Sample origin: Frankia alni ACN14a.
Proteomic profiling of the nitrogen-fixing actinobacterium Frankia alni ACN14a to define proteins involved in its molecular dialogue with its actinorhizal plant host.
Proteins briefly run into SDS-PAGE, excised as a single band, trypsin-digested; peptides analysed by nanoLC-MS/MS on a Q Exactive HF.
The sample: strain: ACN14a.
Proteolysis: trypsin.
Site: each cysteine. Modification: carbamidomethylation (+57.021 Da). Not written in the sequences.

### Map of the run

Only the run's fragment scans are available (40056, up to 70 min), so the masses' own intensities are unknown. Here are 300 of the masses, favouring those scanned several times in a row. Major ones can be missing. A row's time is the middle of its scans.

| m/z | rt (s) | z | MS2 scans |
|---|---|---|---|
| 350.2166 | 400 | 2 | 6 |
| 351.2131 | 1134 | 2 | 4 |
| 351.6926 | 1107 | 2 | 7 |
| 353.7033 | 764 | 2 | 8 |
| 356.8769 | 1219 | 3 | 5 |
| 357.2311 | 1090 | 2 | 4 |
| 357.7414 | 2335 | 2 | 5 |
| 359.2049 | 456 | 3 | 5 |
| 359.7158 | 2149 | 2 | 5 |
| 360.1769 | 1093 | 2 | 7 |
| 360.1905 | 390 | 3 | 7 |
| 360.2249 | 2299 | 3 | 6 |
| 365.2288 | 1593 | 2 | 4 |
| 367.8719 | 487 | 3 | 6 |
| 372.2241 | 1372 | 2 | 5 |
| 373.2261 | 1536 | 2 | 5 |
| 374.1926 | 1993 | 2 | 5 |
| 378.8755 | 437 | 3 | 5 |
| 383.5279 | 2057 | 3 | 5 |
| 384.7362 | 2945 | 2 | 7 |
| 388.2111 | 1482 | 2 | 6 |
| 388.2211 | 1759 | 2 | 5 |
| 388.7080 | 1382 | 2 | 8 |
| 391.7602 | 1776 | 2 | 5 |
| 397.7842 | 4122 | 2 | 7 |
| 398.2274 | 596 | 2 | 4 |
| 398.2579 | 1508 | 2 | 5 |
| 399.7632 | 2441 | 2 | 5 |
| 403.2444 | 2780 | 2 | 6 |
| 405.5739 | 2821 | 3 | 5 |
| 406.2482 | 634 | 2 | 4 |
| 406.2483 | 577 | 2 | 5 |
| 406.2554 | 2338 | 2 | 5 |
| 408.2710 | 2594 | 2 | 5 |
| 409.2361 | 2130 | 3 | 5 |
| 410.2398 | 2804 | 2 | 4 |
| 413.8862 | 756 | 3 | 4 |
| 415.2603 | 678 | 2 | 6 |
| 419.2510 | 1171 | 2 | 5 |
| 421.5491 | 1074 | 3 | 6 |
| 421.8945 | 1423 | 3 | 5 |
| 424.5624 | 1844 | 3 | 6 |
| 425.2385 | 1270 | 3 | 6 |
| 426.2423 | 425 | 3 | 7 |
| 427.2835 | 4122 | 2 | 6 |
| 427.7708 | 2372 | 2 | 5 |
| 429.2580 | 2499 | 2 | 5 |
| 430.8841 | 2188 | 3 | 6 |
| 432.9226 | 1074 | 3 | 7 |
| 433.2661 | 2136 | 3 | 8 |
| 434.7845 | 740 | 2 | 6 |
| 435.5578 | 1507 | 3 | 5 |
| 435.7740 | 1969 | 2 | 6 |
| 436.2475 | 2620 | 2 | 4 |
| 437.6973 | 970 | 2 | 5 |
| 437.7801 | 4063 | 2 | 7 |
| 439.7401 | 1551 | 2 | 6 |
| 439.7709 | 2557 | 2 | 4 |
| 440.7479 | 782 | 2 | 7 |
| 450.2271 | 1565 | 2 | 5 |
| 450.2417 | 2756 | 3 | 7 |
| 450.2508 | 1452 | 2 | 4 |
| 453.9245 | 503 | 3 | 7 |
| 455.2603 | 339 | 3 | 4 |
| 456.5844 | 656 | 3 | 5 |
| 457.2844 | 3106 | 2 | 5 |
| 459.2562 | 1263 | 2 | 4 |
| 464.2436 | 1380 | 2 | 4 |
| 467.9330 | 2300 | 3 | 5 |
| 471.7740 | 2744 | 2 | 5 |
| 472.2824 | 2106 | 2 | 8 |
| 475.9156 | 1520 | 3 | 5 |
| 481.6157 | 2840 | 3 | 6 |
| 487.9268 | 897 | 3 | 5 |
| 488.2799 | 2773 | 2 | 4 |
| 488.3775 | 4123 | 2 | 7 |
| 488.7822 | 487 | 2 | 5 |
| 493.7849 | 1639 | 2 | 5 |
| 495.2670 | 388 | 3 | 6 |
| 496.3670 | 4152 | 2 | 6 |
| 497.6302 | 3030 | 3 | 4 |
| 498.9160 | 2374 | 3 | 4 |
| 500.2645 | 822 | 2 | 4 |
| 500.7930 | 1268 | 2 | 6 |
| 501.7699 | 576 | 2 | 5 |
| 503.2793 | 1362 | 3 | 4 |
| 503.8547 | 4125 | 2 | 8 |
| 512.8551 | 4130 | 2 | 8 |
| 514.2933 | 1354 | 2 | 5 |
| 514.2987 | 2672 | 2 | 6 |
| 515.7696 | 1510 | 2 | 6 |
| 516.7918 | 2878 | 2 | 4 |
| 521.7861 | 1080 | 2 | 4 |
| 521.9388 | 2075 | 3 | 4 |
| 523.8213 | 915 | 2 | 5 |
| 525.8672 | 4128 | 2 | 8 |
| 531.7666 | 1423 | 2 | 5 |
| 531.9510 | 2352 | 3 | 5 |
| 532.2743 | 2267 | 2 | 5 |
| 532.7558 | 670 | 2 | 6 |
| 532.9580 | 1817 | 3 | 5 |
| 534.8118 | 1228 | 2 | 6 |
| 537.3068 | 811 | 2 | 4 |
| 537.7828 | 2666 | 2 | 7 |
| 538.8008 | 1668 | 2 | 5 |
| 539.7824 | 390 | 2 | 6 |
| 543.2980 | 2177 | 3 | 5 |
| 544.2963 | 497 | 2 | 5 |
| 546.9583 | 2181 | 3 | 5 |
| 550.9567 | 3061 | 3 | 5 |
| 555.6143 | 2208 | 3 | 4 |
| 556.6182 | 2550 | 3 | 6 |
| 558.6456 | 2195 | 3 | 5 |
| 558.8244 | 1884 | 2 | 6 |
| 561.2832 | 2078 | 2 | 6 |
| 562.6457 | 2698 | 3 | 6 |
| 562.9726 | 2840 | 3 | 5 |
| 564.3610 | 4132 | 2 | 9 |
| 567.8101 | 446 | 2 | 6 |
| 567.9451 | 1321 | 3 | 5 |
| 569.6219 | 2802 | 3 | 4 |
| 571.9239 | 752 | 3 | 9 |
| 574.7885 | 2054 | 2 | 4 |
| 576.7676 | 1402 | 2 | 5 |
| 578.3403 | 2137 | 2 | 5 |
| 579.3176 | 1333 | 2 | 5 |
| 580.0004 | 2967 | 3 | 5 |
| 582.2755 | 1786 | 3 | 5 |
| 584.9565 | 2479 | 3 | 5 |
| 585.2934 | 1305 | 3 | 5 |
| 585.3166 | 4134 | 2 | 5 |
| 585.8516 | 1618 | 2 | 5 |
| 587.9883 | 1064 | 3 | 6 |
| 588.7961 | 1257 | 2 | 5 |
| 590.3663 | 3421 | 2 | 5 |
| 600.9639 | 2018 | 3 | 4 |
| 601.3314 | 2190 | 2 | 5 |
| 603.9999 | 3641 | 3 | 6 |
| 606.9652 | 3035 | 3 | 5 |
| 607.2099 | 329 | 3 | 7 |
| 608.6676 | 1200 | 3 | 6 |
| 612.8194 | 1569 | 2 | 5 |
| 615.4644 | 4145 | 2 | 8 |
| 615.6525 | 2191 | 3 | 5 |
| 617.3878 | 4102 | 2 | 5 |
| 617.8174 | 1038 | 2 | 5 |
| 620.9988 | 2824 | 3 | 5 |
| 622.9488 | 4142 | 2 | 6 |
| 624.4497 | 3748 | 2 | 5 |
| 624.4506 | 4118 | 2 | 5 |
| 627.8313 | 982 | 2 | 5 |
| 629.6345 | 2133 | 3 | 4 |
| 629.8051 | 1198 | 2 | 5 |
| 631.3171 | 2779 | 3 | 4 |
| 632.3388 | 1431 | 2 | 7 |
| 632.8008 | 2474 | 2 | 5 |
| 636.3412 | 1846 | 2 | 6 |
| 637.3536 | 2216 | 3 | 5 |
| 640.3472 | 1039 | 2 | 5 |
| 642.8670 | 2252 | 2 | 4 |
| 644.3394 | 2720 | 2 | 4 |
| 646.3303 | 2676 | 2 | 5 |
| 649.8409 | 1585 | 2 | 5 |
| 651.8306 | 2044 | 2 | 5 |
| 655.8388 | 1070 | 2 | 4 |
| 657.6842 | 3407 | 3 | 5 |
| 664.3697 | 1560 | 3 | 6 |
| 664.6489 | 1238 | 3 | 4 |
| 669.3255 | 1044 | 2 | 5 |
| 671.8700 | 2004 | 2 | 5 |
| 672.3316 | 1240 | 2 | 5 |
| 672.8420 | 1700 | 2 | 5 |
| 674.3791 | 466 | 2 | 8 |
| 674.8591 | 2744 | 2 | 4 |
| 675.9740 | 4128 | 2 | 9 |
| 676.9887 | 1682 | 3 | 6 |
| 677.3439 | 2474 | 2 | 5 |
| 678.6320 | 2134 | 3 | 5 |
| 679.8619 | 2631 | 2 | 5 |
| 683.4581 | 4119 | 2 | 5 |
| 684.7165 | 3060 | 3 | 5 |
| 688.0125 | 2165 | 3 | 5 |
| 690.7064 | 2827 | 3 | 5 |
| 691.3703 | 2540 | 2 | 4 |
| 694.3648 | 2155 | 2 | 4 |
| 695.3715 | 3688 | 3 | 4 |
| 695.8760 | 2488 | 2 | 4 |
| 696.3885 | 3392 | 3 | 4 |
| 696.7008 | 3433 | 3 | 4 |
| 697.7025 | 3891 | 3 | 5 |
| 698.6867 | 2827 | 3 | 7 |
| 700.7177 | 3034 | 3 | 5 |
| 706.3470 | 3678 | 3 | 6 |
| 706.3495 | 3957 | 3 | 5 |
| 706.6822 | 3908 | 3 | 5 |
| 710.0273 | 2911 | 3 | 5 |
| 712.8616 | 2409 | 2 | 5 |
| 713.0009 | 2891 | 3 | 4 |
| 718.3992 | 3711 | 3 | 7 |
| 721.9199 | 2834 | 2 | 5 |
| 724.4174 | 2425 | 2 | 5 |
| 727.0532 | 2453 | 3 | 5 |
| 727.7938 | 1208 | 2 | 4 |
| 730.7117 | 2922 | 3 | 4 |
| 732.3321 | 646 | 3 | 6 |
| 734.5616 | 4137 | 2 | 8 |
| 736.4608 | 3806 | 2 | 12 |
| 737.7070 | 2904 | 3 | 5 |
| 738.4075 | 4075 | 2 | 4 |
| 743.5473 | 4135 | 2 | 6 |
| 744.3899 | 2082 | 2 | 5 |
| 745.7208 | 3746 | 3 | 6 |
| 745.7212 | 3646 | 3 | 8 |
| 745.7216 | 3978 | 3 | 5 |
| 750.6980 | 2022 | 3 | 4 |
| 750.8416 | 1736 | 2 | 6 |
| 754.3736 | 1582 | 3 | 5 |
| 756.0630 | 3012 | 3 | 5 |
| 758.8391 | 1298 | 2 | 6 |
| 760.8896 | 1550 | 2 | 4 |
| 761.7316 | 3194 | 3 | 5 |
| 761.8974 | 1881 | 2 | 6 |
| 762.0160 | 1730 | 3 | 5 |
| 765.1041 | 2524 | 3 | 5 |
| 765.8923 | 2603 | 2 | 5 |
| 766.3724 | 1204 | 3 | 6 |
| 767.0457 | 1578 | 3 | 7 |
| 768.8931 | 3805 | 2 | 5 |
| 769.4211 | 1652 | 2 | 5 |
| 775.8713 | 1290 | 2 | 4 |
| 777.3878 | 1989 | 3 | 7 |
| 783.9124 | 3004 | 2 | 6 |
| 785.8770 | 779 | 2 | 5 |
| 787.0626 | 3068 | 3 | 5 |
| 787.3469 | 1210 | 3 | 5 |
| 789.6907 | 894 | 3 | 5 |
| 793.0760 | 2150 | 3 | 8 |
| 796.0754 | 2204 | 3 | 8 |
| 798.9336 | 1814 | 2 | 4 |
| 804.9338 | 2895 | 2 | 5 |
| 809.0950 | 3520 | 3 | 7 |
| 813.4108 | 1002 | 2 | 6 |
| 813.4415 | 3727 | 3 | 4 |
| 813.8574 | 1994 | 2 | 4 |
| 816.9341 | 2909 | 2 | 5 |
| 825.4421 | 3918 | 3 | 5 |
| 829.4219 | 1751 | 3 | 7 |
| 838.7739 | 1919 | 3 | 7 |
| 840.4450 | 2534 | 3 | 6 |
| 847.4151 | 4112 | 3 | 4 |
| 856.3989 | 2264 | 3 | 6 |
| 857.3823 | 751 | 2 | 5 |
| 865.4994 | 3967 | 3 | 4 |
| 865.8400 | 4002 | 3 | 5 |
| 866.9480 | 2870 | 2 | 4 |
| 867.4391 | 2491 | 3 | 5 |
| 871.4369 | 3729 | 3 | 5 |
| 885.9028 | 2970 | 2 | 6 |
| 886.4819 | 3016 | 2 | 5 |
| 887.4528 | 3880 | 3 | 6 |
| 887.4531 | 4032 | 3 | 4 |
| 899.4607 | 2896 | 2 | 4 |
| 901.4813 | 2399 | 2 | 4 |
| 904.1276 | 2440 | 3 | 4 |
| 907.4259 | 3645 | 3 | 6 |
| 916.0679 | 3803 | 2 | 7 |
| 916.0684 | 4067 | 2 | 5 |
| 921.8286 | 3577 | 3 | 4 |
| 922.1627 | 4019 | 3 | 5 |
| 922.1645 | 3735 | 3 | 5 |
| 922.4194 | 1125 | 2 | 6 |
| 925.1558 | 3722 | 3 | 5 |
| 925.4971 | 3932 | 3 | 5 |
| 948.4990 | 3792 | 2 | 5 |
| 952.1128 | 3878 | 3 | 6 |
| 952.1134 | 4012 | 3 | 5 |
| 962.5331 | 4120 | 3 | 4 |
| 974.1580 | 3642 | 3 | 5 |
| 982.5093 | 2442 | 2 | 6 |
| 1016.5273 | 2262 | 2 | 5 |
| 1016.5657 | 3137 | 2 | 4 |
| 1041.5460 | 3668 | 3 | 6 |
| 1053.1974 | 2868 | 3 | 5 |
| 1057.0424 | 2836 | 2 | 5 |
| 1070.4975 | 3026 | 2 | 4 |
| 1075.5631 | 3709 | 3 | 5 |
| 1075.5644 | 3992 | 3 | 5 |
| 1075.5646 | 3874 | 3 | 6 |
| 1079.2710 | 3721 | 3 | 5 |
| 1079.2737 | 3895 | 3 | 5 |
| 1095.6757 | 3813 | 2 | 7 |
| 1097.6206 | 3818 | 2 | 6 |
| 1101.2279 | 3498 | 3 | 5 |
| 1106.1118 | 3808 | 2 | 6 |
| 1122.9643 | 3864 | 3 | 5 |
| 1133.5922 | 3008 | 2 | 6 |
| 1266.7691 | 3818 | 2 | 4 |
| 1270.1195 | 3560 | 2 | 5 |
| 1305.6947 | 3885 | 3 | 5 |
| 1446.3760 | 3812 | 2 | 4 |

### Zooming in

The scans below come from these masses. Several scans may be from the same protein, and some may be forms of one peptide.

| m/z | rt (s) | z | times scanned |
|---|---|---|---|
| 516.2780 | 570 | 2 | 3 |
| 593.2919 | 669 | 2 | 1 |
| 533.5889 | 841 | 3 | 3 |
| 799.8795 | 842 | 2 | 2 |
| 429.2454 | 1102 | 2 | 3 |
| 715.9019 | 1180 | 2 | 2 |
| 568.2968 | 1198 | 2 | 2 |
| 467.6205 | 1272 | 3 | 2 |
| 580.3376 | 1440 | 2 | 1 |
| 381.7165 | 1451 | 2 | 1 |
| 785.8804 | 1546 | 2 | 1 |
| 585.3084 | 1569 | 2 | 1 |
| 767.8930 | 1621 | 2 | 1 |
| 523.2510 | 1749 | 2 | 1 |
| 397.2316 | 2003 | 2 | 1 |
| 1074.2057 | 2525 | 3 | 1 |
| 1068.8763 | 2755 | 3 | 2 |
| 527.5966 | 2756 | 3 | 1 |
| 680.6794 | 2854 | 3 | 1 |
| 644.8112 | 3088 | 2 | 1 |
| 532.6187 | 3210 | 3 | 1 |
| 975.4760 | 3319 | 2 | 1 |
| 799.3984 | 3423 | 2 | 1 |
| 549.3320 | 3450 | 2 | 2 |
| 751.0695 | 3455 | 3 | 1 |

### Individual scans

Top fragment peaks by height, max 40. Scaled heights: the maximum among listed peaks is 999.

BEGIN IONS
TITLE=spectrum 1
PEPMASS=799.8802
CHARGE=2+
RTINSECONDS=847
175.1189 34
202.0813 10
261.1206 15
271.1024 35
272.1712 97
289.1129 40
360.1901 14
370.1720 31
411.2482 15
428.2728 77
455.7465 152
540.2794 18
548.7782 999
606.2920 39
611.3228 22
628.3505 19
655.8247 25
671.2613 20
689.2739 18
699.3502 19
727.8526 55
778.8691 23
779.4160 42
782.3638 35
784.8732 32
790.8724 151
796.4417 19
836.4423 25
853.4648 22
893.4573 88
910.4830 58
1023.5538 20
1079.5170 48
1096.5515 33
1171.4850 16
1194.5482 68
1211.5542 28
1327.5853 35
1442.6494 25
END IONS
Interpreted peaks: 175.1189 -> y1+ +R | 272.1712 -> y2+ +P | 428.2728 -> y3+ +R | 628.3505 -> y5+ +AE | 796.4417 -> y7+ +PA | 853.4648 -> y8+ +G | 910.4830 -> y9+ +G | 455.7465 -> y9++ | 1096.5515 -> y11+ +GE | 548.7782 -> y11++ | 606.2920 -> y12++ +D | 655.8247 -> y13++ +V | 727.8526 -> y15++ +GS | 202.0813 -> b3+ +SGG | 289.1129 -> b4+ +S | 689.2739 -> b8+ | 1171.4850 -> b14+ | 1327.5853 -> b15+ +R | 411.2482 -> y3-NH3+ | 611.3228 -> y5-NH3+ | 779.4160 -> y7-NH3+ | 836.4423 -> y8-NH3+ | 893.4573 -> y9-NH3+ | 1079.5170 -> y11-NH3+ | 1194.5482 -> y12-NH3+ | 271.1024 -> b4-H2O+ | 370.1720 -> b5-H2O+ | 671.2613 -> b8-H2O+ | 261.1206 -> a4+ | 790.8724 -> prec-H2O++
Peptide call: SGGSVDGEGGPAAERPR
Confidence: almost certain
Close rivals: none in contention
Protein: Two-component regulator (FRAAL6413, Q0RBZ4)

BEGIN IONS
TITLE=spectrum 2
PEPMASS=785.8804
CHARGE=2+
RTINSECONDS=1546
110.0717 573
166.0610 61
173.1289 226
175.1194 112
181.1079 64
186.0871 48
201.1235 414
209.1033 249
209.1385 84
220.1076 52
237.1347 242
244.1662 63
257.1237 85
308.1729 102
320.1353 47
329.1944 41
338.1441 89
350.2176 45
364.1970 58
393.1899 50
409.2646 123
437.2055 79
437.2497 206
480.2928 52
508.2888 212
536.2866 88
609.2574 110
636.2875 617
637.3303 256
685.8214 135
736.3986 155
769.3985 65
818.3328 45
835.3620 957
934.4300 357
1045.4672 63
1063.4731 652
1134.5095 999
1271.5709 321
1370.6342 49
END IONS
Interpreted peaks: 175.1194 -> y1+ +R | 393.1899 -> y3+ +MS | 835.3620 -> y7+ | 934.4300 -> y8+ +V | 1063.4731 -> y9+ +E | 1134.5095 -> y10+ +A | 1271.5709 -> y11+ +H | 636.2875 -> y11++ | 1370.6342 -> y12+ +V | 685.8214 -> y12++ | 201.1235 -> b2+ +TV | 437.2497 -> b4+ +VH | 508.2888 -> b5+ +A | 637.3303 -> b6+ +E | 736.3986 -> b7+ +V | 818.3328 -> y7-NH3+ | 1045.4672 -> y9-H2O+ | 173.1289 -> a2+ | 480.2928 -> a5+ | 181.1079 -> internal HA-CO | 209.1033 -> internal HA | 209.1385 -> internal VH-CO | 237.1347 -> internal VH | 308.1729 -> internal VHA | 320.1353 -> internal HAE-H2O | 338.1441 -> internal HAE | 110.0717 -> imm. H
Peptide call: TVVHAEVPESEMSR
Confidence: almost certain
Close rivals: none in contention
Protein: Elongation factor G (FRAAL2131, Q0RNV6)

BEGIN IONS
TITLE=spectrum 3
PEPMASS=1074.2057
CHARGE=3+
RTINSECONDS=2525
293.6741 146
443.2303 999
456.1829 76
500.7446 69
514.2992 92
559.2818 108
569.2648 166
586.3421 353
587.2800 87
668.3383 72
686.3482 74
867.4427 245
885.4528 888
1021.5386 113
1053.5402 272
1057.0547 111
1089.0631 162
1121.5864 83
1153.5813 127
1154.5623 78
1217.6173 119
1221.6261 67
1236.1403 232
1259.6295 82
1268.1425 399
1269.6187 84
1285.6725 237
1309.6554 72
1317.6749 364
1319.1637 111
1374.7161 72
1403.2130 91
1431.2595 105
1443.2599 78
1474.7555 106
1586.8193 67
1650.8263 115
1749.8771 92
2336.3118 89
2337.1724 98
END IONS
Interpreted peaks: 586.3421 -> y5+ | 293.6741 -> y5++ | 885.4528 -> y8+ +PSD | 443.2303 -> y8++ | 500.7446 -> y9++ +D | 1053.5402 -> y19++ | 1089.0631 -> y20++ +A | 1153.5813 -> y21++ +E | 1217.6173 -> y22++ +Q | 1268.1425 -> y23++ +T | 1317.6749 -> y24++ +V | 1474.7555 -> y28++ | 587.2800 -> b7+ | 686.3482 -> b8+ +V | 867.4427 -> y8-H2O+ | 1021.5386 -> y19-CH4SO++ | 1121.5864 -> y21-CH4SO++ | 1236.1403 -> y23-CH4SO++ | 1259.6295 -> y23-NH3++ | 1285.6725 -> y24-CH4SO++ | 456.1829 -> b6-H2O+ | 569.2648 -> b7-H2O+ | 668.3383 -> b8-H2O+ | 559.2818 -> a7+
Peptide call: GSQSGGIVTQEAPIHVSNVM[+15.9949]IVDPSDGRPTR
Confidence: highly likely
Close rivals: none in contention
Protein: Large ribosomal subunit protein uL24 (rplX, Q0RRR0)

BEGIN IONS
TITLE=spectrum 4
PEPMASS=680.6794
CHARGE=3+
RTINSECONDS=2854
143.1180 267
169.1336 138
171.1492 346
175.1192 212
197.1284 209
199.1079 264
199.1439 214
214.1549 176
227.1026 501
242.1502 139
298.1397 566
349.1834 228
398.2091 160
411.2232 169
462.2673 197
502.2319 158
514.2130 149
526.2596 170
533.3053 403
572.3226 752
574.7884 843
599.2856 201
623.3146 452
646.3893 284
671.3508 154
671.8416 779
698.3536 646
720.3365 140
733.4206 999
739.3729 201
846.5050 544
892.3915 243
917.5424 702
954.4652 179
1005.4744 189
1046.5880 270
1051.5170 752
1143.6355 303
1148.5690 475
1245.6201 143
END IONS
Interpreted peaks: 175.1192 -> y1+ +R | 739.3729 -> y7+ | 954.4652 -> y10+ +GSA | 1051.5170 -> y11+ +P | 526.2596 -> y11++ | 1148.5690 -> y12+ +P | 574.7884 -> y12++ | 1245.6201 -> y13+ +P | 623.3146 -> y13++ | 671.8416 -> y14++ +P | 199.1439 -> b2+ +VV | 502.2319 -> b5+ +GMD | 599.2856 -> b6+ +P | 698.3536 -> b7+ +V | 171.1492 -> a2+ | 169.1336 -> internal PV-CO | 197.1284 -> internal PV
Peptide call: VVGMDPVPPPPGSASSFAATR
Confidence: almost certain
Close rivals: none in contention
Protein: Elongation factor G (FRAAL2131, Q0RNV6)

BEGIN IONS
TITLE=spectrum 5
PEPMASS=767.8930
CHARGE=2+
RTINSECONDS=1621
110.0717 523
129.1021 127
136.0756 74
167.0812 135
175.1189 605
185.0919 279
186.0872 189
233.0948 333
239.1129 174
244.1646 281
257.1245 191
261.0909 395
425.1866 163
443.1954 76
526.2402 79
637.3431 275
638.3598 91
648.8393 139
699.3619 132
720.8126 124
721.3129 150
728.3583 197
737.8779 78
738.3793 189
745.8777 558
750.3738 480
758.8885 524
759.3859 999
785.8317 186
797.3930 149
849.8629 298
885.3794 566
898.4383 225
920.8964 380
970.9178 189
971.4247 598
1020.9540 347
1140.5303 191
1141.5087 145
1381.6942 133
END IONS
Interpreted peaks: 175.1189 -> y1+ +R | 797.3930 -> y7+ | 898.4383 -> y8+ +T | 648.8393 -> y11++ +RLE | 699.3619 -> y12++ +T | 239.1129 -> b2+ +HT | 637.3431 -> b5+ +RLE | 738.3793 -> b6+ +T | 758.8885 -> prec-H2O++ | 759.3859 -> prec-NH3++ | 110.0717 -> imm. H | 136.0756 -> imm. Y
Peptide call: HTRLETPFYSGAR
Confidence: highly likely
Close rivals: none in contention
Protein: Coproheme decarboxylase (chdC, Q0RNY3)

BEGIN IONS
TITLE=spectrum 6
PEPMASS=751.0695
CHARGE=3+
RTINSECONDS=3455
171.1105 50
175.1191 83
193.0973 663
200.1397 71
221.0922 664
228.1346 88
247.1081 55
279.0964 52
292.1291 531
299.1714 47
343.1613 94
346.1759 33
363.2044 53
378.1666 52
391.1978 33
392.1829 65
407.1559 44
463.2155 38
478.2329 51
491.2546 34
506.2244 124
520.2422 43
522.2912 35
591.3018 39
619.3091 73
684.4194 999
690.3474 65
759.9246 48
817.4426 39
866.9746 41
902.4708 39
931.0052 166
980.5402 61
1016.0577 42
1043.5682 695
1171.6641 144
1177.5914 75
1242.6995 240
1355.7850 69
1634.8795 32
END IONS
Interpreted peaks: 175.1191 -> y1+ +R | 684.4194 -> y5+ | 1043.5682 -> y8+ +PFD | 522.2912 -> y8++ | 1171.6641 -> y9+ +K | 1242.6995 -> y10+ +A | 1355.7850 -> y11+ +I | 759.9246 -> y12++ +Y | 817.4426 -> y13++ +D | 866.9746 -> y14++ +V | 931.0052 -> y16++ +GA | 980.5402 -> y17++ +V | 1016.0577 -> y18++ +A | 221.0922 -> b2+ +GY | 292.1291 -> b3+ +A | 391.1978 -> b4+ +V | 193.0973 -> a2+ | 363.2044 -> a4+ | 200.1397 -> internal AK | 228.1346 -> internal AVG | 279.0964 -> internal DY | 299.1714 -> internal AVGA | 343.1613 -> internal GAVD | 378.1666 -> internal VDY | 392.1829 -> internal DYI | 463.2155 -> internal DYIA
Peptide call: GYAVGAVDYIAKPFDPWLLR
Confidence: almost certain
Close rivals: none in contention
Protein: Two-component regulator (FRAAL6413, Q0RBZ4)

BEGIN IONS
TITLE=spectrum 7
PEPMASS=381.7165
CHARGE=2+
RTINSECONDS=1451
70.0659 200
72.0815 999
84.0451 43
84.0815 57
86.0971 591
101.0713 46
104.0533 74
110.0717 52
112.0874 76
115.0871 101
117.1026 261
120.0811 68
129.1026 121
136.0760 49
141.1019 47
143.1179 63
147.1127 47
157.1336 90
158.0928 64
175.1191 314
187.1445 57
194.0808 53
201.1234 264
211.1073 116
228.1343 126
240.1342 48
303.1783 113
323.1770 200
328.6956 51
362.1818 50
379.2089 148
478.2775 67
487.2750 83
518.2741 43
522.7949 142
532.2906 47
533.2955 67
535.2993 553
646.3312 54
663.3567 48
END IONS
Interpreted peaks: 175.1191 -> y1+ +R | 379.2089 -> y3+ +GF | 478.2775 -> y4+ +V | 535.2993 -> y5+ +G | 663.3567 -> y6+ +Q | 228.1343 -> b2+ +VQ | 158.0928 -> y1-NH3+ | 362.1818 -> y3-NH3+ | 518.2741 -> y5-NH3+ | 646.3312 -> y6-NH3+ | 211.1073 -> b2-NH3+ | 72.0815 -> imm. V | 84.0451 -> imm. Q-NH3 | 101.0713 -> imm. Q | 112.0874 -> imm. R-NH3 | 120.0811 -> imm. F
Peptide call: VQGVGFR
Confidence: almost certain
Close rivals: none in contention
Protein: Acylphosphatase (acyP, Q0RDN6)

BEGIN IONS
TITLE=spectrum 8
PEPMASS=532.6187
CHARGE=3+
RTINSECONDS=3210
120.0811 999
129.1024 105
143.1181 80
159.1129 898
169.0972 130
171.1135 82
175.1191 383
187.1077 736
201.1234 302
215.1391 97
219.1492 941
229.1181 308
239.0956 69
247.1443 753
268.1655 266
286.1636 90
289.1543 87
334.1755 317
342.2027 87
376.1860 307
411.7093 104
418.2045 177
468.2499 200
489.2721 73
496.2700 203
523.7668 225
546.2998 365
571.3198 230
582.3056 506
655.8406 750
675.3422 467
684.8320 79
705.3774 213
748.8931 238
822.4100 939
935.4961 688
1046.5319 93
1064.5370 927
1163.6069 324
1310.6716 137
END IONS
Interpreted peaks: 175.1191 -> y1+ +R | 418.2045 -> y3+ +NE | 546.2998 -> y4+ +K | 675.3422 -> y5+ +E | 822.4100 -> y6+ +F | 411.7093 -> y6++ | 935.4961 -> y7+ +L | 468.2499 -> y7++ | 1064.5370 -> y8+ +E | 1163.6069 -> y9+ +V | 582.3056 -> y9++ | 1310.6716 -> y10+ +F | 655.8406 -> y10++ | 705.3774 -> y11++ +V | 748.8931 -> y12++ +S | 187.1077 -> b2+ +VS | 1046.5319 -> y8-H2O+ | 523.7668 -> y8-H2O++ | 169.0972 -> b2-H2O+ | 268.1655 -> b3-H2O+ | 159.1129 -> a2+ | 201.1234 -> internal VE-CO | 219.1492 -> internal VF-CO | 229.1181 -> internal VE | 247.1443 -> internal VF | 334.1755 -> internal SVF | 342.2027 -> internal VEL | 376.1860 -> internal FVE | 489.2721 -> internal FVEL | 120.0811 -> imm. F
Peptide call: VSVFVELFEKNER
Confidence: almost certain
Close rivals: none in contention
Protein: Two-component regulator (FRAAL6413, Q0RBZ4)

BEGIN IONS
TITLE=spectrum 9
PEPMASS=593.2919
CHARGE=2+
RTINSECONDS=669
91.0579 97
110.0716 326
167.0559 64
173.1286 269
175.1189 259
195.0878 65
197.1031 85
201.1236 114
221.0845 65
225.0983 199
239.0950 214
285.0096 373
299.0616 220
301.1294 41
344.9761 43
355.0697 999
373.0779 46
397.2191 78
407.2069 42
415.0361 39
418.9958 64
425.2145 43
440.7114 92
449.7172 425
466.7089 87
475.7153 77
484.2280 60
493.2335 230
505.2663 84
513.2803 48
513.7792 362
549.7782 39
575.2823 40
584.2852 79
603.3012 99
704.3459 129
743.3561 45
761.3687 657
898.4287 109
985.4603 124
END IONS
Interpreted peaks: 175.1189 -> y1+ +R | 603.3012 -> y5+ | 704.3459 -> y6+ +T | 761.3687 -> y7+ +G | 898.4287 -> y8+ +H | 449.7172 -> y8++ | 985.4603 -> y9+ +S | 493.2335 -> y9++ | 549.7782 -> y10++ +L | 201.1236 -> b2+ +SL | 425.2145 -> b4+ +SH | 743.3561 -> y7-H2O+ | 440.7114 -> y8-H2O++ | 484.2280 -> y9-H2O++ | 407.2069 -> b4-H2O+ | 173.1286 -> a2+ | 397.2191 -> a4+ | 584.2852 -> prec-H2O++ | 195.0878 -> internal HG | 197.1031 -> internal SH-CO | 225.0983 -> internal SH | 110.0716 -> imm. H
Peptide call: SLSHGTGSFHR
Confidence: almost certain
Close rivals: none in contention
Protein: Elongation factor G (FRAAL2131, Q0RNV6)

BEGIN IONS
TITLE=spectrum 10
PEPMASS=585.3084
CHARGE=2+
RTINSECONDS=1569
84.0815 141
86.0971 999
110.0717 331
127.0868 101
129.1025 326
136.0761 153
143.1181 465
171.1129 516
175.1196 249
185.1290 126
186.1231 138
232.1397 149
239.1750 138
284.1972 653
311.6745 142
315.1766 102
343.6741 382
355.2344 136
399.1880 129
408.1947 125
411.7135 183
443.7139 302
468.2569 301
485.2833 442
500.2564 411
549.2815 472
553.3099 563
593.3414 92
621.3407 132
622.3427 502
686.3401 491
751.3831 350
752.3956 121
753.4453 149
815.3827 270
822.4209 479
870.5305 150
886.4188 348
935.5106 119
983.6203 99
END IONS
Interpreted peaks: 175.1196 -> y1+ +R | 232.1397 -> y2+ +G | 549.2815 -> y5+ +GIM[+15.9949] | 686.3401 -> y6+ +H | 343.6741 -> y6++ | 815.3827 -> y7+ +E | 408.1947 -> y7++ | 886.4188 -> y8+ +A | 443.7139 -> y8++ | 500.2564 -> y9++ +L | 171.1129 -> b2+ +GL | 284.1972 -> b3+ +L | 355.2344 -> b4+ +A | 621.3407 -> b6+ +EH | 315.1766 -> y3-CH4SO+ | 485.2833 -> y5-CH4SO+ | 622.3427 -> y6-CH4SO+ | 311.6745 -> y6-CH4SO++ | 751.3831 -> y7-CH4SO+ | 399.1880 -> y7-H2O++ | 822.4209 -> y8-CH4SO+ | 411.7135 -> y8-CH4SO++ | 935.5106 -> y9-CH4SO+ | 468.2569 -> y9-CH4SO++ | 143.1181 -> a2+ | 593.3414 -> a6+ | 553.3099 -> prec-CH4SO++ | 185.1290 -> internal LA | 86.0971 -> imm. L/I | 110.0717 -> imm. H
Peptide call: GLLAEHGIM[+15.9949]GR
Confidence: almost certain
Close rivals: none in contention
Protein: Coproheme decarboxylase (chdC, Q0RNY3)

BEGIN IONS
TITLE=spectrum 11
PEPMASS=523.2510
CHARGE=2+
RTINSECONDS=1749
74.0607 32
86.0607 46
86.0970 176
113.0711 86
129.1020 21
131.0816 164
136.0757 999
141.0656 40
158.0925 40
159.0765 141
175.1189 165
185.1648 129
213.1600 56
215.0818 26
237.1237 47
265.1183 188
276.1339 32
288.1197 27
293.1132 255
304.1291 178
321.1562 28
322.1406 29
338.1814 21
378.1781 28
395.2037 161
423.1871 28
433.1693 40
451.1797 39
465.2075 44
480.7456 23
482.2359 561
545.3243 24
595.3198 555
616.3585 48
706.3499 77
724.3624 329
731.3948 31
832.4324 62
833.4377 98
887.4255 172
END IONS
Interpreted peaks: 175.1189 -> y1+ +R | 338.1814 -> y2+ +Y | 395.2037 -> y3+ +G | 482.2359 -> y4+ +S | 595.3198 -> y5+ +I | 724.3624 -> y6+ +E | 887.4255 -> y7+ +Y | 159.0765 -> b2+ +GT | 322.1406 -> b3+ +Y | 451.1797 -> b4+ +E | 158.0925 -> y1-NH3+ | 321.1562 -> y2-NH3+ | 378.1781 -> y3-NH3+ | 465.2075 -> y4-NH3+ | 706.3499 -> y6-H2O+ | 141.0656 -> b2-H2O+ | 304.1291 -> b3-H2O+ | 433.1693 -> b4-H2O+ | 131.0816 -> a2+ | 423.1871 -> a4+ | 237.1237 -> internal TY-CO | 265.1183 -> internal TY | 293.1132 -> internal YE | 74.0607 -> imm. T | 86.0970 -> imm. L/I | 136.0757 -> imm. Y
Peptide call: GTYEISGYR
Confidence: almost certain
Close rivals: none in contention
Protein: Coproheme decarboxylase (chdC, Q0RNY3)

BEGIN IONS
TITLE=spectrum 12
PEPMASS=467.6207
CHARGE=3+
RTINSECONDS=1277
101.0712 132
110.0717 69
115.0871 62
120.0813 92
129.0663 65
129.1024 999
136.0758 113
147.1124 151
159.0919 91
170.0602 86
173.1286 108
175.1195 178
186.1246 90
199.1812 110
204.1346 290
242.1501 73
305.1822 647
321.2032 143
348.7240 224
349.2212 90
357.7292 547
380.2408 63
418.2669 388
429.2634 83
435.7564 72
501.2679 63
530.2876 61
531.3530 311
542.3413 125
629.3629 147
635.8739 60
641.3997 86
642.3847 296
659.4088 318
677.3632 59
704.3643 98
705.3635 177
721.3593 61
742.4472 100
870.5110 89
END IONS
Interpreted peaks: 147.1124 -> y1+ +K | 204.1346 -> y2+ +G | 305.1822 -> y3+ +T | 418.2669 -> y4+ +I | 531.3530 -> y5+ +I | 659.4088 -> y6+ +Q | 742.4472 -> b7+ | 870.5110 -> b8+ +Q | 435.7564 -> b8++ | 129.1024 -> y1-H2O+ | 186.1246 -> y2-H2O+ | 641.3997 -> y6-H2O+ | 642.3847 -> y6-NH3+ | 321.2032 -> y6-H2O++ | 635.8739 -> y12-NH3++ | 242.1501 -> internal QI | 101.0712 -> imm. Q
Peptide call: IKKGDTVQIITGK
Confidence: almost certain
Close rivals: none in contention
Protein: Large ribosomal subunit protein uL24 (rplX, Q0RRR0)

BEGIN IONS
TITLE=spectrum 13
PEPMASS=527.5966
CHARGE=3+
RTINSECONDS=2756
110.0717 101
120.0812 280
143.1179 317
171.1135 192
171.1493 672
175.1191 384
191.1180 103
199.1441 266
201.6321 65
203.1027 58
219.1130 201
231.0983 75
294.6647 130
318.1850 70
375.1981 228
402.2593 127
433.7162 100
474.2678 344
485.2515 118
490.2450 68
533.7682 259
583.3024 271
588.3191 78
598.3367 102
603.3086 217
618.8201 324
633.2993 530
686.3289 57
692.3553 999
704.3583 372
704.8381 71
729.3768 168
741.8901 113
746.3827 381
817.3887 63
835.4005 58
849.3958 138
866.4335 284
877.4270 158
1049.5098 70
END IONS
Interpreted peaks: 175.1191 -> y1+ +R | 375.1981 -> y3+ +AE | 474.2678 -> y4+ +V | 603.3086 -> y5+ +E | 704.3583 -> y6+ +T | 835.4005 -> y7+ +M | 633.2993 -> b5+ | 746.3827 -> b6+ +L | 877.4270 -> b7+ +M | 817.3887 -> y7-H2O+ | 120.0812 -> imm. F
Peptide call: VRDFDLMTEVAER
Confidence: almost certain
Close rivals: none in contention
Protein: Two-component regulator (FRAAL6413, Q0RBZ4)

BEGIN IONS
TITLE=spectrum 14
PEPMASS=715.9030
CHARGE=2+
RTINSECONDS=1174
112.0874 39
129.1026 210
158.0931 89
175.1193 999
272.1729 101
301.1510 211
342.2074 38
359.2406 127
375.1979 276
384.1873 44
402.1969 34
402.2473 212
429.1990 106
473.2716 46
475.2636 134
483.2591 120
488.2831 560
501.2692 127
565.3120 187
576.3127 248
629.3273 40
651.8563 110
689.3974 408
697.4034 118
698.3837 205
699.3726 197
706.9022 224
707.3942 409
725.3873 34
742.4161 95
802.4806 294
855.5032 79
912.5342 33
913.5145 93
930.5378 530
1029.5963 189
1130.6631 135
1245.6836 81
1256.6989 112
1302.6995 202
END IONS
Interpreted peaks: 175.1193 -> y1+ +R | 475.2636 -> y4+ +GKD | 576.3127 -> y5+ +T | 689.3974 -> y6+ +I | 802.4806 -> y7+ +I | 930.5378 -> y8+ +Q | 1029.5963 -> y9+ +V | 1130.6631 -> y10+ +T | 1245.6836 -> y11+ +D | 1302.6995 -> y12+ +G | 651.8563 -> y12++ | 301.1510 -> b3+ +KGD | 402.1969 -> b4+ +T | 501.2692 -> b5+ +V | 629.3273 -> b6+ +Q | 742.4161 -> b7+ +I | 855.5032 -> b8+ +I | 1256.6989 -> b12+ | 158.0931 -> y1-NH3+ | 912.5342 -> y8-H2O+ | 913.5145 -> y8-NH3+ | 384.1873 -> b4-H2O+ | 483.2591 -> b5-H2O+ | 725.3873 -> b7-NH3+ | 473.2716 -> a5+ | 706.9022 -> prec-H2O++ | 707.3942 -> prec-NH3++ | 112.0874 -> imm. R-NH3
Peptide call: KGDTVQIITGKDR
Confidence: almost certain
Close rivals: none in contention
Protein: Large ribosomal subunit protein uL24 (rplX, Q0RRR0)

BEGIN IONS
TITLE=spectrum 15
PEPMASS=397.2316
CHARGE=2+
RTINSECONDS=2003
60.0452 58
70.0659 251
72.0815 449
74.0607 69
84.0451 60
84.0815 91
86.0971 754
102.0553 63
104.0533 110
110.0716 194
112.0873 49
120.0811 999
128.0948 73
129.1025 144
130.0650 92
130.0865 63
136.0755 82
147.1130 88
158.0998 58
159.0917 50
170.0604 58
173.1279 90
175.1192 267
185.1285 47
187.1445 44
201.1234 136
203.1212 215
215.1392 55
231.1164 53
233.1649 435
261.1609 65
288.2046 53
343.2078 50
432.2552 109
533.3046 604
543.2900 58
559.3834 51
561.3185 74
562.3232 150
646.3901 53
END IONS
Interpreted peaks: 175.1192 -> y1+ +R | 288.2046 -> y2+ +L | 432.2552 -> y4+ +GS | 533.3046 -> y5+ +T | 646.3901 -> y6+ +L | 261.1609 -> b2+ +FL | 233.1649 -> a2+ | 173.1279 -> internal SL-CO | 187.1445 -> internal LT-CO | 201.1234 -> internal SL | 215.1392 -> internal LT | 60.0452 -> imm. S | 74.0607 -> imm. T | 86.0971 -> imm. L/I | 112.0873 -> imm. R-NH3 | 120.0811 -> imm. F
Peptide call: FLTGSLR
Confidence: almost certain
Close rivals: none in contention
Protein: Thiamine pyrimidine synthase (FRAAL1422, Q0RQU3)

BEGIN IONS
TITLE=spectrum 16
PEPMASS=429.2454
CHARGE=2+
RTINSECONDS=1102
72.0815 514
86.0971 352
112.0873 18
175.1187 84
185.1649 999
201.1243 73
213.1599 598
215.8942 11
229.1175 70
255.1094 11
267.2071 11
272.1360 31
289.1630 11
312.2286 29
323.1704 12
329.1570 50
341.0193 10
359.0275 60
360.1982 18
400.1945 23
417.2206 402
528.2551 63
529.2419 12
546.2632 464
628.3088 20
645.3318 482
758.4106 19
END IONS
Interpreted peaks: 175.1187 -> y1+ +R | 289.1630 -> y2+ +N | 360.1982 -> y3+ +A | 417.2206 -> y4+ +G | 546.2632 -> y5+ +E | 645.3318 -> y6+ +V | 323.1704 -> y6++ | 758.4106 -> y7+ +L | 213.1599 -> b2+ +VL | 312.2286 -> b3+ +V | 272.1360 -> y2-NH3+ | 400.1945 -> y4-NH3+ | 528.2551 -> y5-H2O+ | 529.2419 -> y5-NH3+ | 628.3088 -> y6-NH3+ | 185.1649 -> a2+ | 201.1243 -> internal VE-CO | 229.1175 -> internal VE | 72.0815 -> imm. V | 86.0971 -> imm. L/I | 112.0873 -> imm. R-NH3
Peptide call: VLVEGANR
Confidence: almost certain
Close rivals: none in contention
Protein: Large ribosomal subunit protein uL24 (rplX, Q0RRR0)

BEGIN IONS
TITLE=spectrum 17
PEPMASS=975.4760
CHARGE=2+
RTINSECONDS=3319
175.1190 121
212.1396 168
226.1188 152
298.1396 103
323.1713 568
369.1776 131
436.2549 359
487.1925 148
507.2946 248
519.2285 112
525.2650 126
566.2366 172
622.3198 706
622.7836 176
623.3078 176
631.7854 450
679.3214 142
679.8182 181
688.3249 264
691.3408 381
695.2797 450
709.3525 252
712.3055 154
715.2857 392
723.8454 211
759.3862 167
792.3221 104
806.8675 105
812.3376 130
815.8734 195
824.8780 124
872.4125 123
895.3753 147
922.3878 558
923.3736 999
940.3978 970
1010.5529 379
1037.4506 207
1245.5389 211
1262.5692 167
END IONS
Interpreted peaks: 1010.5529 -> y10+ | 226.1188 -> b2+ +QP | 712.3055 -> b6+ | 940.3978 -> b8+ +PM | 1037.4506 -> b9+ +P | 519.2285 -> b9++ | 1262.5692 -> b11+ +PQ | 631.7854 -> b11++ | 688.3249 -> b12++ +L | 723.8454 -> b13++ +A | 824.8780 -> b15++ +DS | 566.2366 -> b5-NH3+ | 695.2797 -> b6-NH3+ | 922.3878 -> b8-H2O+ | 923.3736 -> b8-NH3+ | 1245.5389 -> b11-NH3+ | 622.7836 -> b11-H2O++ | 679.3214 -> b12-H2O++ | 679.8182 -> b12-NH3++ | 815.8734 -> b15-H2O++ | 872.4125 -> b16-H2O++ | 323.1713 -> internal PPQ | 436.2549 -> internal PPQL | 487.1925 -> internal HGYE | 507.2946 -> internal PPQLA | 525.2650 -> internal PQLAD | 622.3198 -> internal PPQLAD
Peptide call: QPHGYEPMPPQLADSLLG
Confidence: highly likely
Close rivals: none in contention
Protein: Elongation factor G (FRAAL2131, Q0RNV6)

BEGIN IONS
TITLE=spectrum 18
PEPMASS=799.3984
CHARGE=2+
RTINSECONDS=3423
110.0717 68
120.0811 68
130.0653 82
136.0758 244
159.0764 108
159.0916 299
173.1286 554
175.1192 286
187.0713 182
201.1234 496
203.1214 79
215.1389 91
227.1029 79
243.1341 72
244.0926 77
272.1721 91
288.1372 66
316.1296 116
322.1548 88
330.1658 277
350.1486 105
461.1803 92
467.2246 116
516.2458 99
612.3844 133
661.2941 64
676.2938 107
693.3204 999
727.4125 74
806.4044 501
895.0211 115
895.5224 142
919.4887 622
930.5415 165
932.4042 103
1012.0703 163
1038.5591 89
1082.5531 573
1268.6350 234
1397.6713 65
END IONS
Interpreted peaks: 175.1192 -> y1+ +R | 467.2246 -> y3+ +YE | 693.3204 -> y5+ +PE | 806.4044 -> y6+ +L | 919.4887 -> y7+ +L | 1082.5531 -> y8+ +Y | 1268.6350 -> y9+ +W | 1397.6713 -> y10+ +E | 201.1234 -> b2+ +SL | 330.1658 -> b3+ +E | 516.2458 -> b4+ +W | 676.2938 -> y5-NH3+ | 661.2941 -> b5-H2O+ | 173.1286 -> a2+ | 215.1389 -> internal LE-CO | 227.1029 -> internal PE | 243.1341 -> internal LE | 316.1296 -> internal EW | 322.1548 -> internal WY-CO | 350.1486 -> internal WY | 136.0758 -> imm. Y | 159.0916 -> imm. W
Peptide call: SLEWYLLPEYER
Confidence: almost certain
Close rivals: none in contention
Protein: Coproheme decarboxylase (chdC, Q0RNY3)

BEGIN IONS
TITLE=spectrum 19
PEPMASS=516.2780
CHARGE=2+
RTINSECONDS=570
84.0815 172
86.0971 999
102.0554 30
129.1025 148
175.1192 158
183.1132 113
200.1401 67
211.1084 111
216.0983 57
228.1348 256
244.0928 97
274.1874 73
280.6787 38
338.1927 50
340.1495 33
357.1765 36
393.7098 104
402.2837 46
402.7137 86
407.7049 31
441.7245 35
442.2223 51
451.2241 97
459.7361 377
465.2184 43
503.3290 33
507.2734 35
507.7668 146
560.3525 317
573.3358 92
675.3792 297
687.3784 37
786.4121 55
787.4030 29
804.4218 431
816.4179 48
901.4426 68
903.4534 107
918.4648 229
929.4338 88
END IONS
Interpreted peaks: 175.1192 -> y1+ +R | 274.1874 -> y2+ +V | 402.2837 -> y3+ +K | 503.3290 -> y4+ +T | 560.3525 -> y5+ +G | 280.6787 -> y5++ | 675.3792 -> y6+ +D | 338.1927 -> y6++ | 804.4218 -> y7+ +E | 402.7137 -> y7++ | 918.4648 -> y8+ +N | 459.7361 -> y8++ | 228.1348 -> b2+ +IN | 357.1765 -> b3+ +E | 786.4121 -> y7-H2O+ | 787.4030 -> y7-NH3+ | 393.7098 -> y7-H2O++ | 901.4426 -> y8-NH3+ | 451.2241 -> y8-NH3++ | 211.1084 -> b2-NH3+ | 340.1495 -> b3-NH3+ | 200.1401 -> a2+ | 507.2734 -> prec-H2O++ | 507.7668 -> prec-NH3++ | 216.0983 -> internal NE-CO | 244.0928 -> internal NE | 84.0815 -> imm. K-NH3 | 86.0971 -> imm. L/I | 102.0554 -> imm. E
Peptide call: INEDGTKVR
Confidence: almost certain
Close rivals: none in contention
Protein: Large ribosomal subunit protein uL24 (rplX, Q0RRR0)
Likely interfering peptide: KSENPSITR, charge 2, m/z 516.28; its peaks: 573.3358 -> y5+ | 687.3784 -> y6+ | 816.4179 -> y7+ | 903.4534 -> y8+

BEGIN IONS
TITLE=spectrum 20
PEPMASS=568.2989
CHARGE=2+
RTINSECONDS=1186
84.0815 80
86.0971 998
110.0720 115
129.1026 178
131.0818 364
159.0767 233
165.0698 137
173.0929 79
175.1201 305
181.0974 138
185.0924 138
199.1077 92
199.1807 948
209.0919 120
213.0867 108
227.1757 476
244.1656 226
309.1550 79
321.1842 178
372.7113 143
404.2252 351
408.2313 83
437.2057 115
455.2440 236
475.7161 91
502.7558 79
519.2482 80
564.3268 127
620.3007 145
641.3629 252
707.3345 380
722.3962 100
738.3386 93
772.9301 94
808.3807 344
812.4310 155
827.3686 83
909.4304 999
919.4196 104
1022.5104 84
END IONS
Interpreted peaks: 175.1201 -> y1+ +R | 404.2252 -> y4+ +GTA | 519.2482 -> y5+ +D | 620.3007 -> y6+ +T | 707.3345 -> y7+ +S | 808.3807 -> y8+ +T | 909.4304 -> y9+ +T | 1022.5104 -> y10+ +L | 227.1757 -> b2+ +IL | 502.7558 -> y10-H2O++ | 199.1807 -> a2+ | 131.0818 -> internal GT-CO | 159.0767 -> internal GT | 173.0929 -> internal TA | 86.0971 -> imm. L/I
Peptide call: ILTTSTDGTAR
Confidence: almost certain
Close rivals: none in contention
Protein: Uncharacterized protein (FRAAL5563, Q0REB4)

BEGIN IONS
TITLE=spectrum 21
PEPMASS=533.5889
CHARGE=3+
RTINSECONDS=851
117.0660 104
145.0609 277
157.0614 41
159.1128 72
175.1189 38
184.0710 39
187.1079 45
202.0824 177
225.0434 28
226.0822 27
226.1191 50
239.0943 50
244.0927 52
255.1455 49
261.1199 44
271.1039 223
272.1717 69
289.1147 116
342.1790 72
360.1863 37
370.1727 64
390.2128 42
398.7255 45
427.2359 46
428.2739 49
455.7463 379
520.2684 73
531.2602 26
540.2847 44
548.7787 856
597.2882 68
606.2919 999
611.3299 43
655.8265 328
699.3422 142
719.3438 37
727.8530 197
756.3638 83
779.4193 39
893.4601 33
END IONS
Same neutral mass as scan 1, at another charge and at about the same time. The peaks in common include that scan's y1+, y2+, y3+, y9++, y11++, y12++, y13++ and y15++.
Interpreted peaks: 175.1189 -> y1+ +R | 272.1717 -> y2+ +P | 428.2739 -> y3+ +R | 398.7255 -> y7++ | 427.2359 -> y8++ +G | 455.7463 -> y9++ +G | 520.2684 -> y10++ +E | 548.7787 -> y11++ +G | 606.2919 -> y12++ +D | 655.8265 -> y13++ +V | 699.3422 -> y14++ +S | 727.8530 -> y15++ +G | 756.3638 -> y16++ +G | 145.0609 -> b2+ +SG | 202.0824 -> b3+ +G | 289.1147 -> b4+ +S | 255.1455 -> y2-NH3+ | 540.2847 -> y4-NH3+ | 611.3299 -> y5-NH3+ | 779.4193 -> y7-NH3+ | 390.2128 -> y7-NH3++ | 893.4601 -> y9-NH3+ | 597.2882 -> y12-H2O++ | 719.3438 -> y15-NH3++ | 184.0710 -> b3-H2O+ | 271.1039 -> b4-H2O+ | 370.1727 -> b5-H2O+ | 117.0660 -> a2+ | 261.1199 -> a4+ | 159.1128 -> internal SV-CO | 187.1079 -> internal SV | 226.0822 -> internal GEG-H2O | 226.1191 -> internal GPA | 244.0927 -> internal GEG
Peptide call: SGGSVDGEGGPAAERPR
Confidence: almost certain
Close rivals: none in contention
Protein: Two-component regulator (FRAAL6413, Q0RBZ4)

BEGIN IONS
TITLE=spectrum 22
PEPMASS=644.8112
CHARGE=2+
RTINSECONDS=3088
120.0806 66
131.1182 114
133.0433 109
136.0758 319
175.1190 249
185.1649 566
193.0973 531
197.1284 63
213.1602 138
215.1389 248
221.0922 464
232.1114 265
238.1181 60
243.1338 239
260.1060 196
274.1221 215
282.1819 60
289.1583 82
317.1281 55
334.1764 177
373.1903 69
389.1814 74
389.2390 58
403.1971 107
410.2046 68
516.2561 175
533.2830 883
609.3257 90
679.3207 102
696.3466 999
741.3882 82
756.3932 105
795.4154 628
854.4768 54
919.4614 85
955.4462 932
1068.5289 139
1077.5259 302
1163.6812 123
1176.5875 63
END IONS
Interpreted peaks: 175.1190 -> y1+ +R | 289.1583 -> y2+ +N | 533.2830 -> y4+ +PF | 696.3466 -> y5+ +Y | 795.4154 -> y6+ +V | 955.4462 -> y7+ +C | 1068.5289 -> y8+ +I | 221.0922 -> b2+ +GY | 334.1764 -> b3+ +I | 516.2561 -> y4-NH3+ | 679.3207 -> y5-NH3+ | 193.0973 -> a2+ | 232.1114 -> internal CV-CO | 260.1060 -> internal CV | 274.1221 -> internal IC | 373.1903 -> internal ICV | 120.0806 -> imm. F | 133.0433 -> imm. C(cam) | 136.0758 -> imm. Y
Peptide call: GYICVYPFNR
Confidence: almost certain
Close rivals: none in contention
Protein: Coproheme decarboxylase (chdC, Q0RNY3)

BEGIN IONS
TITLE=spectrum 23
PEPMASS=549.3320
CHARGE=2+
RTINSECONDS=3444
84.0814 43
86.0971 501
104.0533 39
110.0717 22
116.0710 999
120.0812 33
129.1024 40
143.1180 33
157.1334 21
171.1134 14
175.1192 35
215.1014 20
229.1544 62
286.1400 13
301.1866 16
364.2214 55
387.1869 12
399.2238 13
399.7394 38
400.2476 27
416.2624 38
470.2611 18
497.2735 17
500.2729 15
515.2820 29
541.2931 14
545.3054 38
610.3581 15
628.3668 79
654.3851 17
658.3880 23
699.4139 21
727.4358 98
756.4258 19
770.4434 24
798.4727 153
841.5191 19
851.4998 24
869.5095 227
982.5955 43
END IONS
Interpreted peaks: 116.0710 -> y1+ +P | 229.1544 -> y2+ +L | 515.2820 -> b5+ | 628.3668 -> b6+ +I | 727.4358 -> b7+ +V | 364.2214 -> b7++ | 798.4727 -> b8+ +A | 399.7394 -> b8++ | 869.5095 -> b9+ +A | 982.5955 -> b10+ +L | 497.2735 -> b5-H2O+ | 610.3581 -> b6-H2O+ | 851.4998 -> b9-H2O+ | 841.5191 -> a9+ | 143.1180 -> internal VA-CO | 171.1134 -> internal VA | 387.1869 -> internal SLAD | 399.2238 -> internal ADIV | 84.0814 -> imm. K-NH3 | 86.0971 -> imm. L/I
Peptide call: KSLADIVAALP
Confidence: almost certain
Close rivals: none in contention
Protein: Coproheme decarboxylase (chdC, Q0RNY3)

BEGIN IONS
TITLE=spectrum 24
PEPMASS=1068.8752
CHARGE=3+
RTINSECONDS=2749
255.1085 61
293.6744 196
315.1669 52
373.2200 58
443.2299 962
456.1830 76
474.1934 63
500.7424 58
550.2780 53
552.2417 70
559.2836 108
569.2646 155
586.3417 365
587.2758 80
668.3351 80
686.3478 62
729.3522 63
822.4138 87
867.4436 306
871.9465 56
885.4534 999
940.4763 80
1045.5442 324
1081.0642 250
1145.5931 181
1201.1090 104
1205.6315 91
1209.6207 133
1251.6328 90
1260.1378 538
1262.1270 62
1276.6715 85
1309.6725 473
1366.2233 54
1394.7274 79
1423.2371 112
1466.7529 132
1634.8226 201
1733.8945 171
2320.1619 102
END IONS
Against scan 3, this peptide measures about 15.99 Da lighter. Recurring here: scan 3's b7+, b8+, y5+, y5++, y8+, y8++ and y9++. Moved by the same mass, divided by the ion's charge: that scan's y19++ to 1045.5442, y20++ to 1081.0642, y21++ to 1145.5931, y22++ to 1209.6207, y23++ to 1260.1378.
Interpreted peaks: 373.2200 -> y3+ +PTR | 586.3417 -> y5+ +GR | 293.6744 -> y5++ | 885.4534 -> y8+ +PSD | 443.2299 -> y8++ | 500.7424 -> y9++ +D | 550.2780 -> y10++ +V | 822.4138 -> y15++ | 871.9465 -> y16++ +V | 940.4763 -> y17++ +H | 1045.5442 -> y19++ +PI | 1081.0642 -> y20++ +A | 1145.5931 -> y21++ +E | 1209.6207 -> y22++ +Q | 1260.1378 -> y23++ +T | 1309.6725 -> y24++ +V | 1366.2233 -> y25++ +I | 1394.7274 -> y26++ +G | 1423.2371 -> y27++ +G | 1466.7529 -> y28++ +S | 474.1934 -> b6+ | 587.2758 -> b7+ +I | 686.3478 -> b8+ +V | 2320.1619 -> b23+ | 867.4436 -> y8-H2O+ | 1201.1090 -> y22-NH3++ | 1251.6328 -> y23-NH3++ | 255.1085 -> b3-H2O+ | 456.1830 -> b6-H2O+ | 569.2646 -> b7-H2O+ | 668.3351 -> b8-H2O+ | 559.2836 -> a7+ | 315.1669 -> internal SGGI
Peptide call: GSQSGGIVTQEAPIHVSNVMIVDPSDGRPTR
Confidence: almost certain
Close rivals: none in contention
Protein: Large ribosomal subunit protein uL24 (rplX, Q0RRR0)

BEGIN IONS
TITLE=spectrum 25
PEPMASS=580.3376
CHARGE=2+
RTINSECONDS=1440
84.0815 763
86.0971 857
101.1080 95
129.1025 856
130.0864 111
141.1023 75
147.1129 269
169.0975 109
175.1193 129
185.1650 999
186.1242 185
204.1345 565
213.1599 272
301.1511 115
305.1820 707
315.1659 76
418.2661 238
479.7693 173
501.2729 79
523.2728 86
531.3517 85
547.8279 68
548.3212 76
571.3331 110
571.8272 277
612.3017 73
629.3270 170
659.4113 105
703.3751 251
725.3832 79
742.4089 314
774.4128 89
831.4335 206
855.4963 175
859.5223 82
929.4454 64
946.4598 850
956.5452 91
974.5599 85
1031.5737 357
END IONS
Against scan 12, this peptide measures about 241.18 Da lighter. Recurring here: that scan's y1+, y2+, y3+, y4+, y5+ and y6+. Shifted by that mass, divided by the ion's charge: scan 12's b7+ to 501.2729 (b5+ here), b8+ to 629.3270 (b6+ here), b8++ to 315.1659 (b6++ here).
Interpreted peaks: 147.1129 -> y1+ +K | 204.1345 -> y2+ +G | 305.1820 -> y3+ +T | 418.2661 -> y4+ +I | 531.3517 -> y5+ +I | 659.4113 -> y6+ +Q | 859.5223 -> y8+ +TV | 974.5599 -> y9+ +D | 1031.5737 -> y10+ +G | 186.1242 -> b2+ +KG | 301.1511 -> b3+ +D | 501.2729 -> b5+ +TV | 629.3270 -> b6+ +Q | 315.1659 -> b6++ | 742.4089 -> b7+ +I | 855.4963 -> b8+ +I | 956.5452 -> b9+ +T | 129.1025 -> y1-H2O+ | 130.0864 -> y1-NH3+ | 169.0975 -> b2-NH3+ | 612.3017 -> b6-NH3+ | 725.3832 -> b7-NH3+ | 101.1080 -> a1+ | 571.3331 -> prec-H2O++ | 571.8272 -> prec-NH3++ | 84.0815 -> imm. K-NH3 | 86.0971 -> imm. L/I
Peptide call: KGDTVQIITGK
Confidence: almost certain
Close rivals: none in contention
Protein: Large ribosomal subunit protein uL24 (rplX, Q0RRR0)

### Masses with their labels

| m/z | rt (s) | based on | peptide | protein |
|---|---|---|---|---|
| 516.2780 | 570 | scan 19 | INEDGTKVR | rplX |
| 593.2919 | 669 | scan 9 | SLSHGTGSFHR | Elongation factor G (Q0RNV6) |
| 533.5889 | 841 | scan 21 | SGGSVDGEGGPAAERPR | Two-component regulator (Q0RBZ4) |
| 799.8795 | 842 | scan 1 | SGGSVDGEGGPAAERPR | Two-component regulator (Q0RBZ4) |
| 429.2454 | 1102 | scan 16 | VLVEGANR | rplX |
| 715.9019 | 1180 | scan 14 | KGDTVQIITGKDR | rplX |
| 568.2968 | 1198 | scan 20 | ILTTSTDGTAR | Uncharacterized protein (Q0REB4) |
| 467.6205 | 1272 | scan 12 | IKKGDTVQIITGK | rplX |
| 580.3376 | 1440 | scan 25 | KGDTVQIITGK | rplX |
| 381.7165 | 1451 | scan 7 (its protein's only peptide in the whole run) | VQGVGFR | acyP (rests on one peptide) |
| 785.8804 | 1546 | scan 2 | TVVHAEVPESEMSR | Elongation factor G (Q0RNV6) |
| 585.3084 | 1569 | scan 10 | GLLAEHGIM[+15.9949]GR | chdC |
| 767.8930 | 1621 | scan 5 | HTRLETPFYSGAR | chdC |
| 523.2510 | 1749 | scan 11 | GTYEISGYR | chdC |
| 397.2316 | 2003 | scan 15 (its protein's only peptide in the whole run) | FLTGSLR | Thiamine pyrimidine synthase (Q0RQU3) (rests on one peptide) |
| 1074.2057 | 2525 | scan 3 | GSQSGGIVTQEAPIHVSNVM[+15.9949]IVDPSDGRPTR | rplX |
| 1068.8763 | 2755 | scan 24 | GSQSGGIVTQEAPIHVSNVMIVDPSDGRPTR | rplX |
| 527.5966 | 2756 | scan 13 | VRDFDLMTEVAER | Two-component regulator (Q0RBZ4) |
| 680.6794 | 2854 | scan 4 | VVGMDPVPPPPGSASSFAATR | Elongation factor G (Q0RNV6) |
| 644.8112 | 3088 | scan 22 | GYICVYPFNR | chdC |
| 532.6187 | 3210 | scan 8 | VSVFVELFEKNER | Two-component regulator (Q0RBZ4) |
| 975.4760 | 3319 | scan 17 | QPHGYEPMPPQLADSLLG | Elongation factor G (Q0RNV6) |
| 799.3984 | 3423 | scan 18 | SLEWYLLPEYER | chdC |
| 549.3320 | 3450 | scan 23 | KSLADIVAALP | chdC |
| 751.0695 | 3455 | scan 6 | GYAVGAVDYIAKPFDPWLLR | Two-component regulator (Q0RBZ4) |

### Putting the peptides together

- Scans 1, 6, 8, 13 and 21: 4 peptides of Two-component regulator (FRAAL6413, Q0RBZ4). These scans cover residues 5-21, 114-133, 136-148 and 157-169 of its 212 residues.
- Scans 2, 4, 9 and 17: 4 peptides of Elongation factor G (FRAAL2131, Q0RNV6). These scans cover residues 668-702 and 709-737 of its 737 residues.
- Scans 3, 12, 14, 16, 19, 24 and 25: 6 peptides of Large ribosomal subunit protein uL24 (rplX, Q0RRR0). These scans cover residues 8-22, 38-45, 58-88 and 93-101 of its 110 residues.
- Scans 5, 10, 11, 18, 22 and 23: 6 peptides of Coproheme decarboxylase (chdC, Q0RNY3). These scans cover residues 62-70, 134-155, 157-167 and 214-237 of its 237 residues.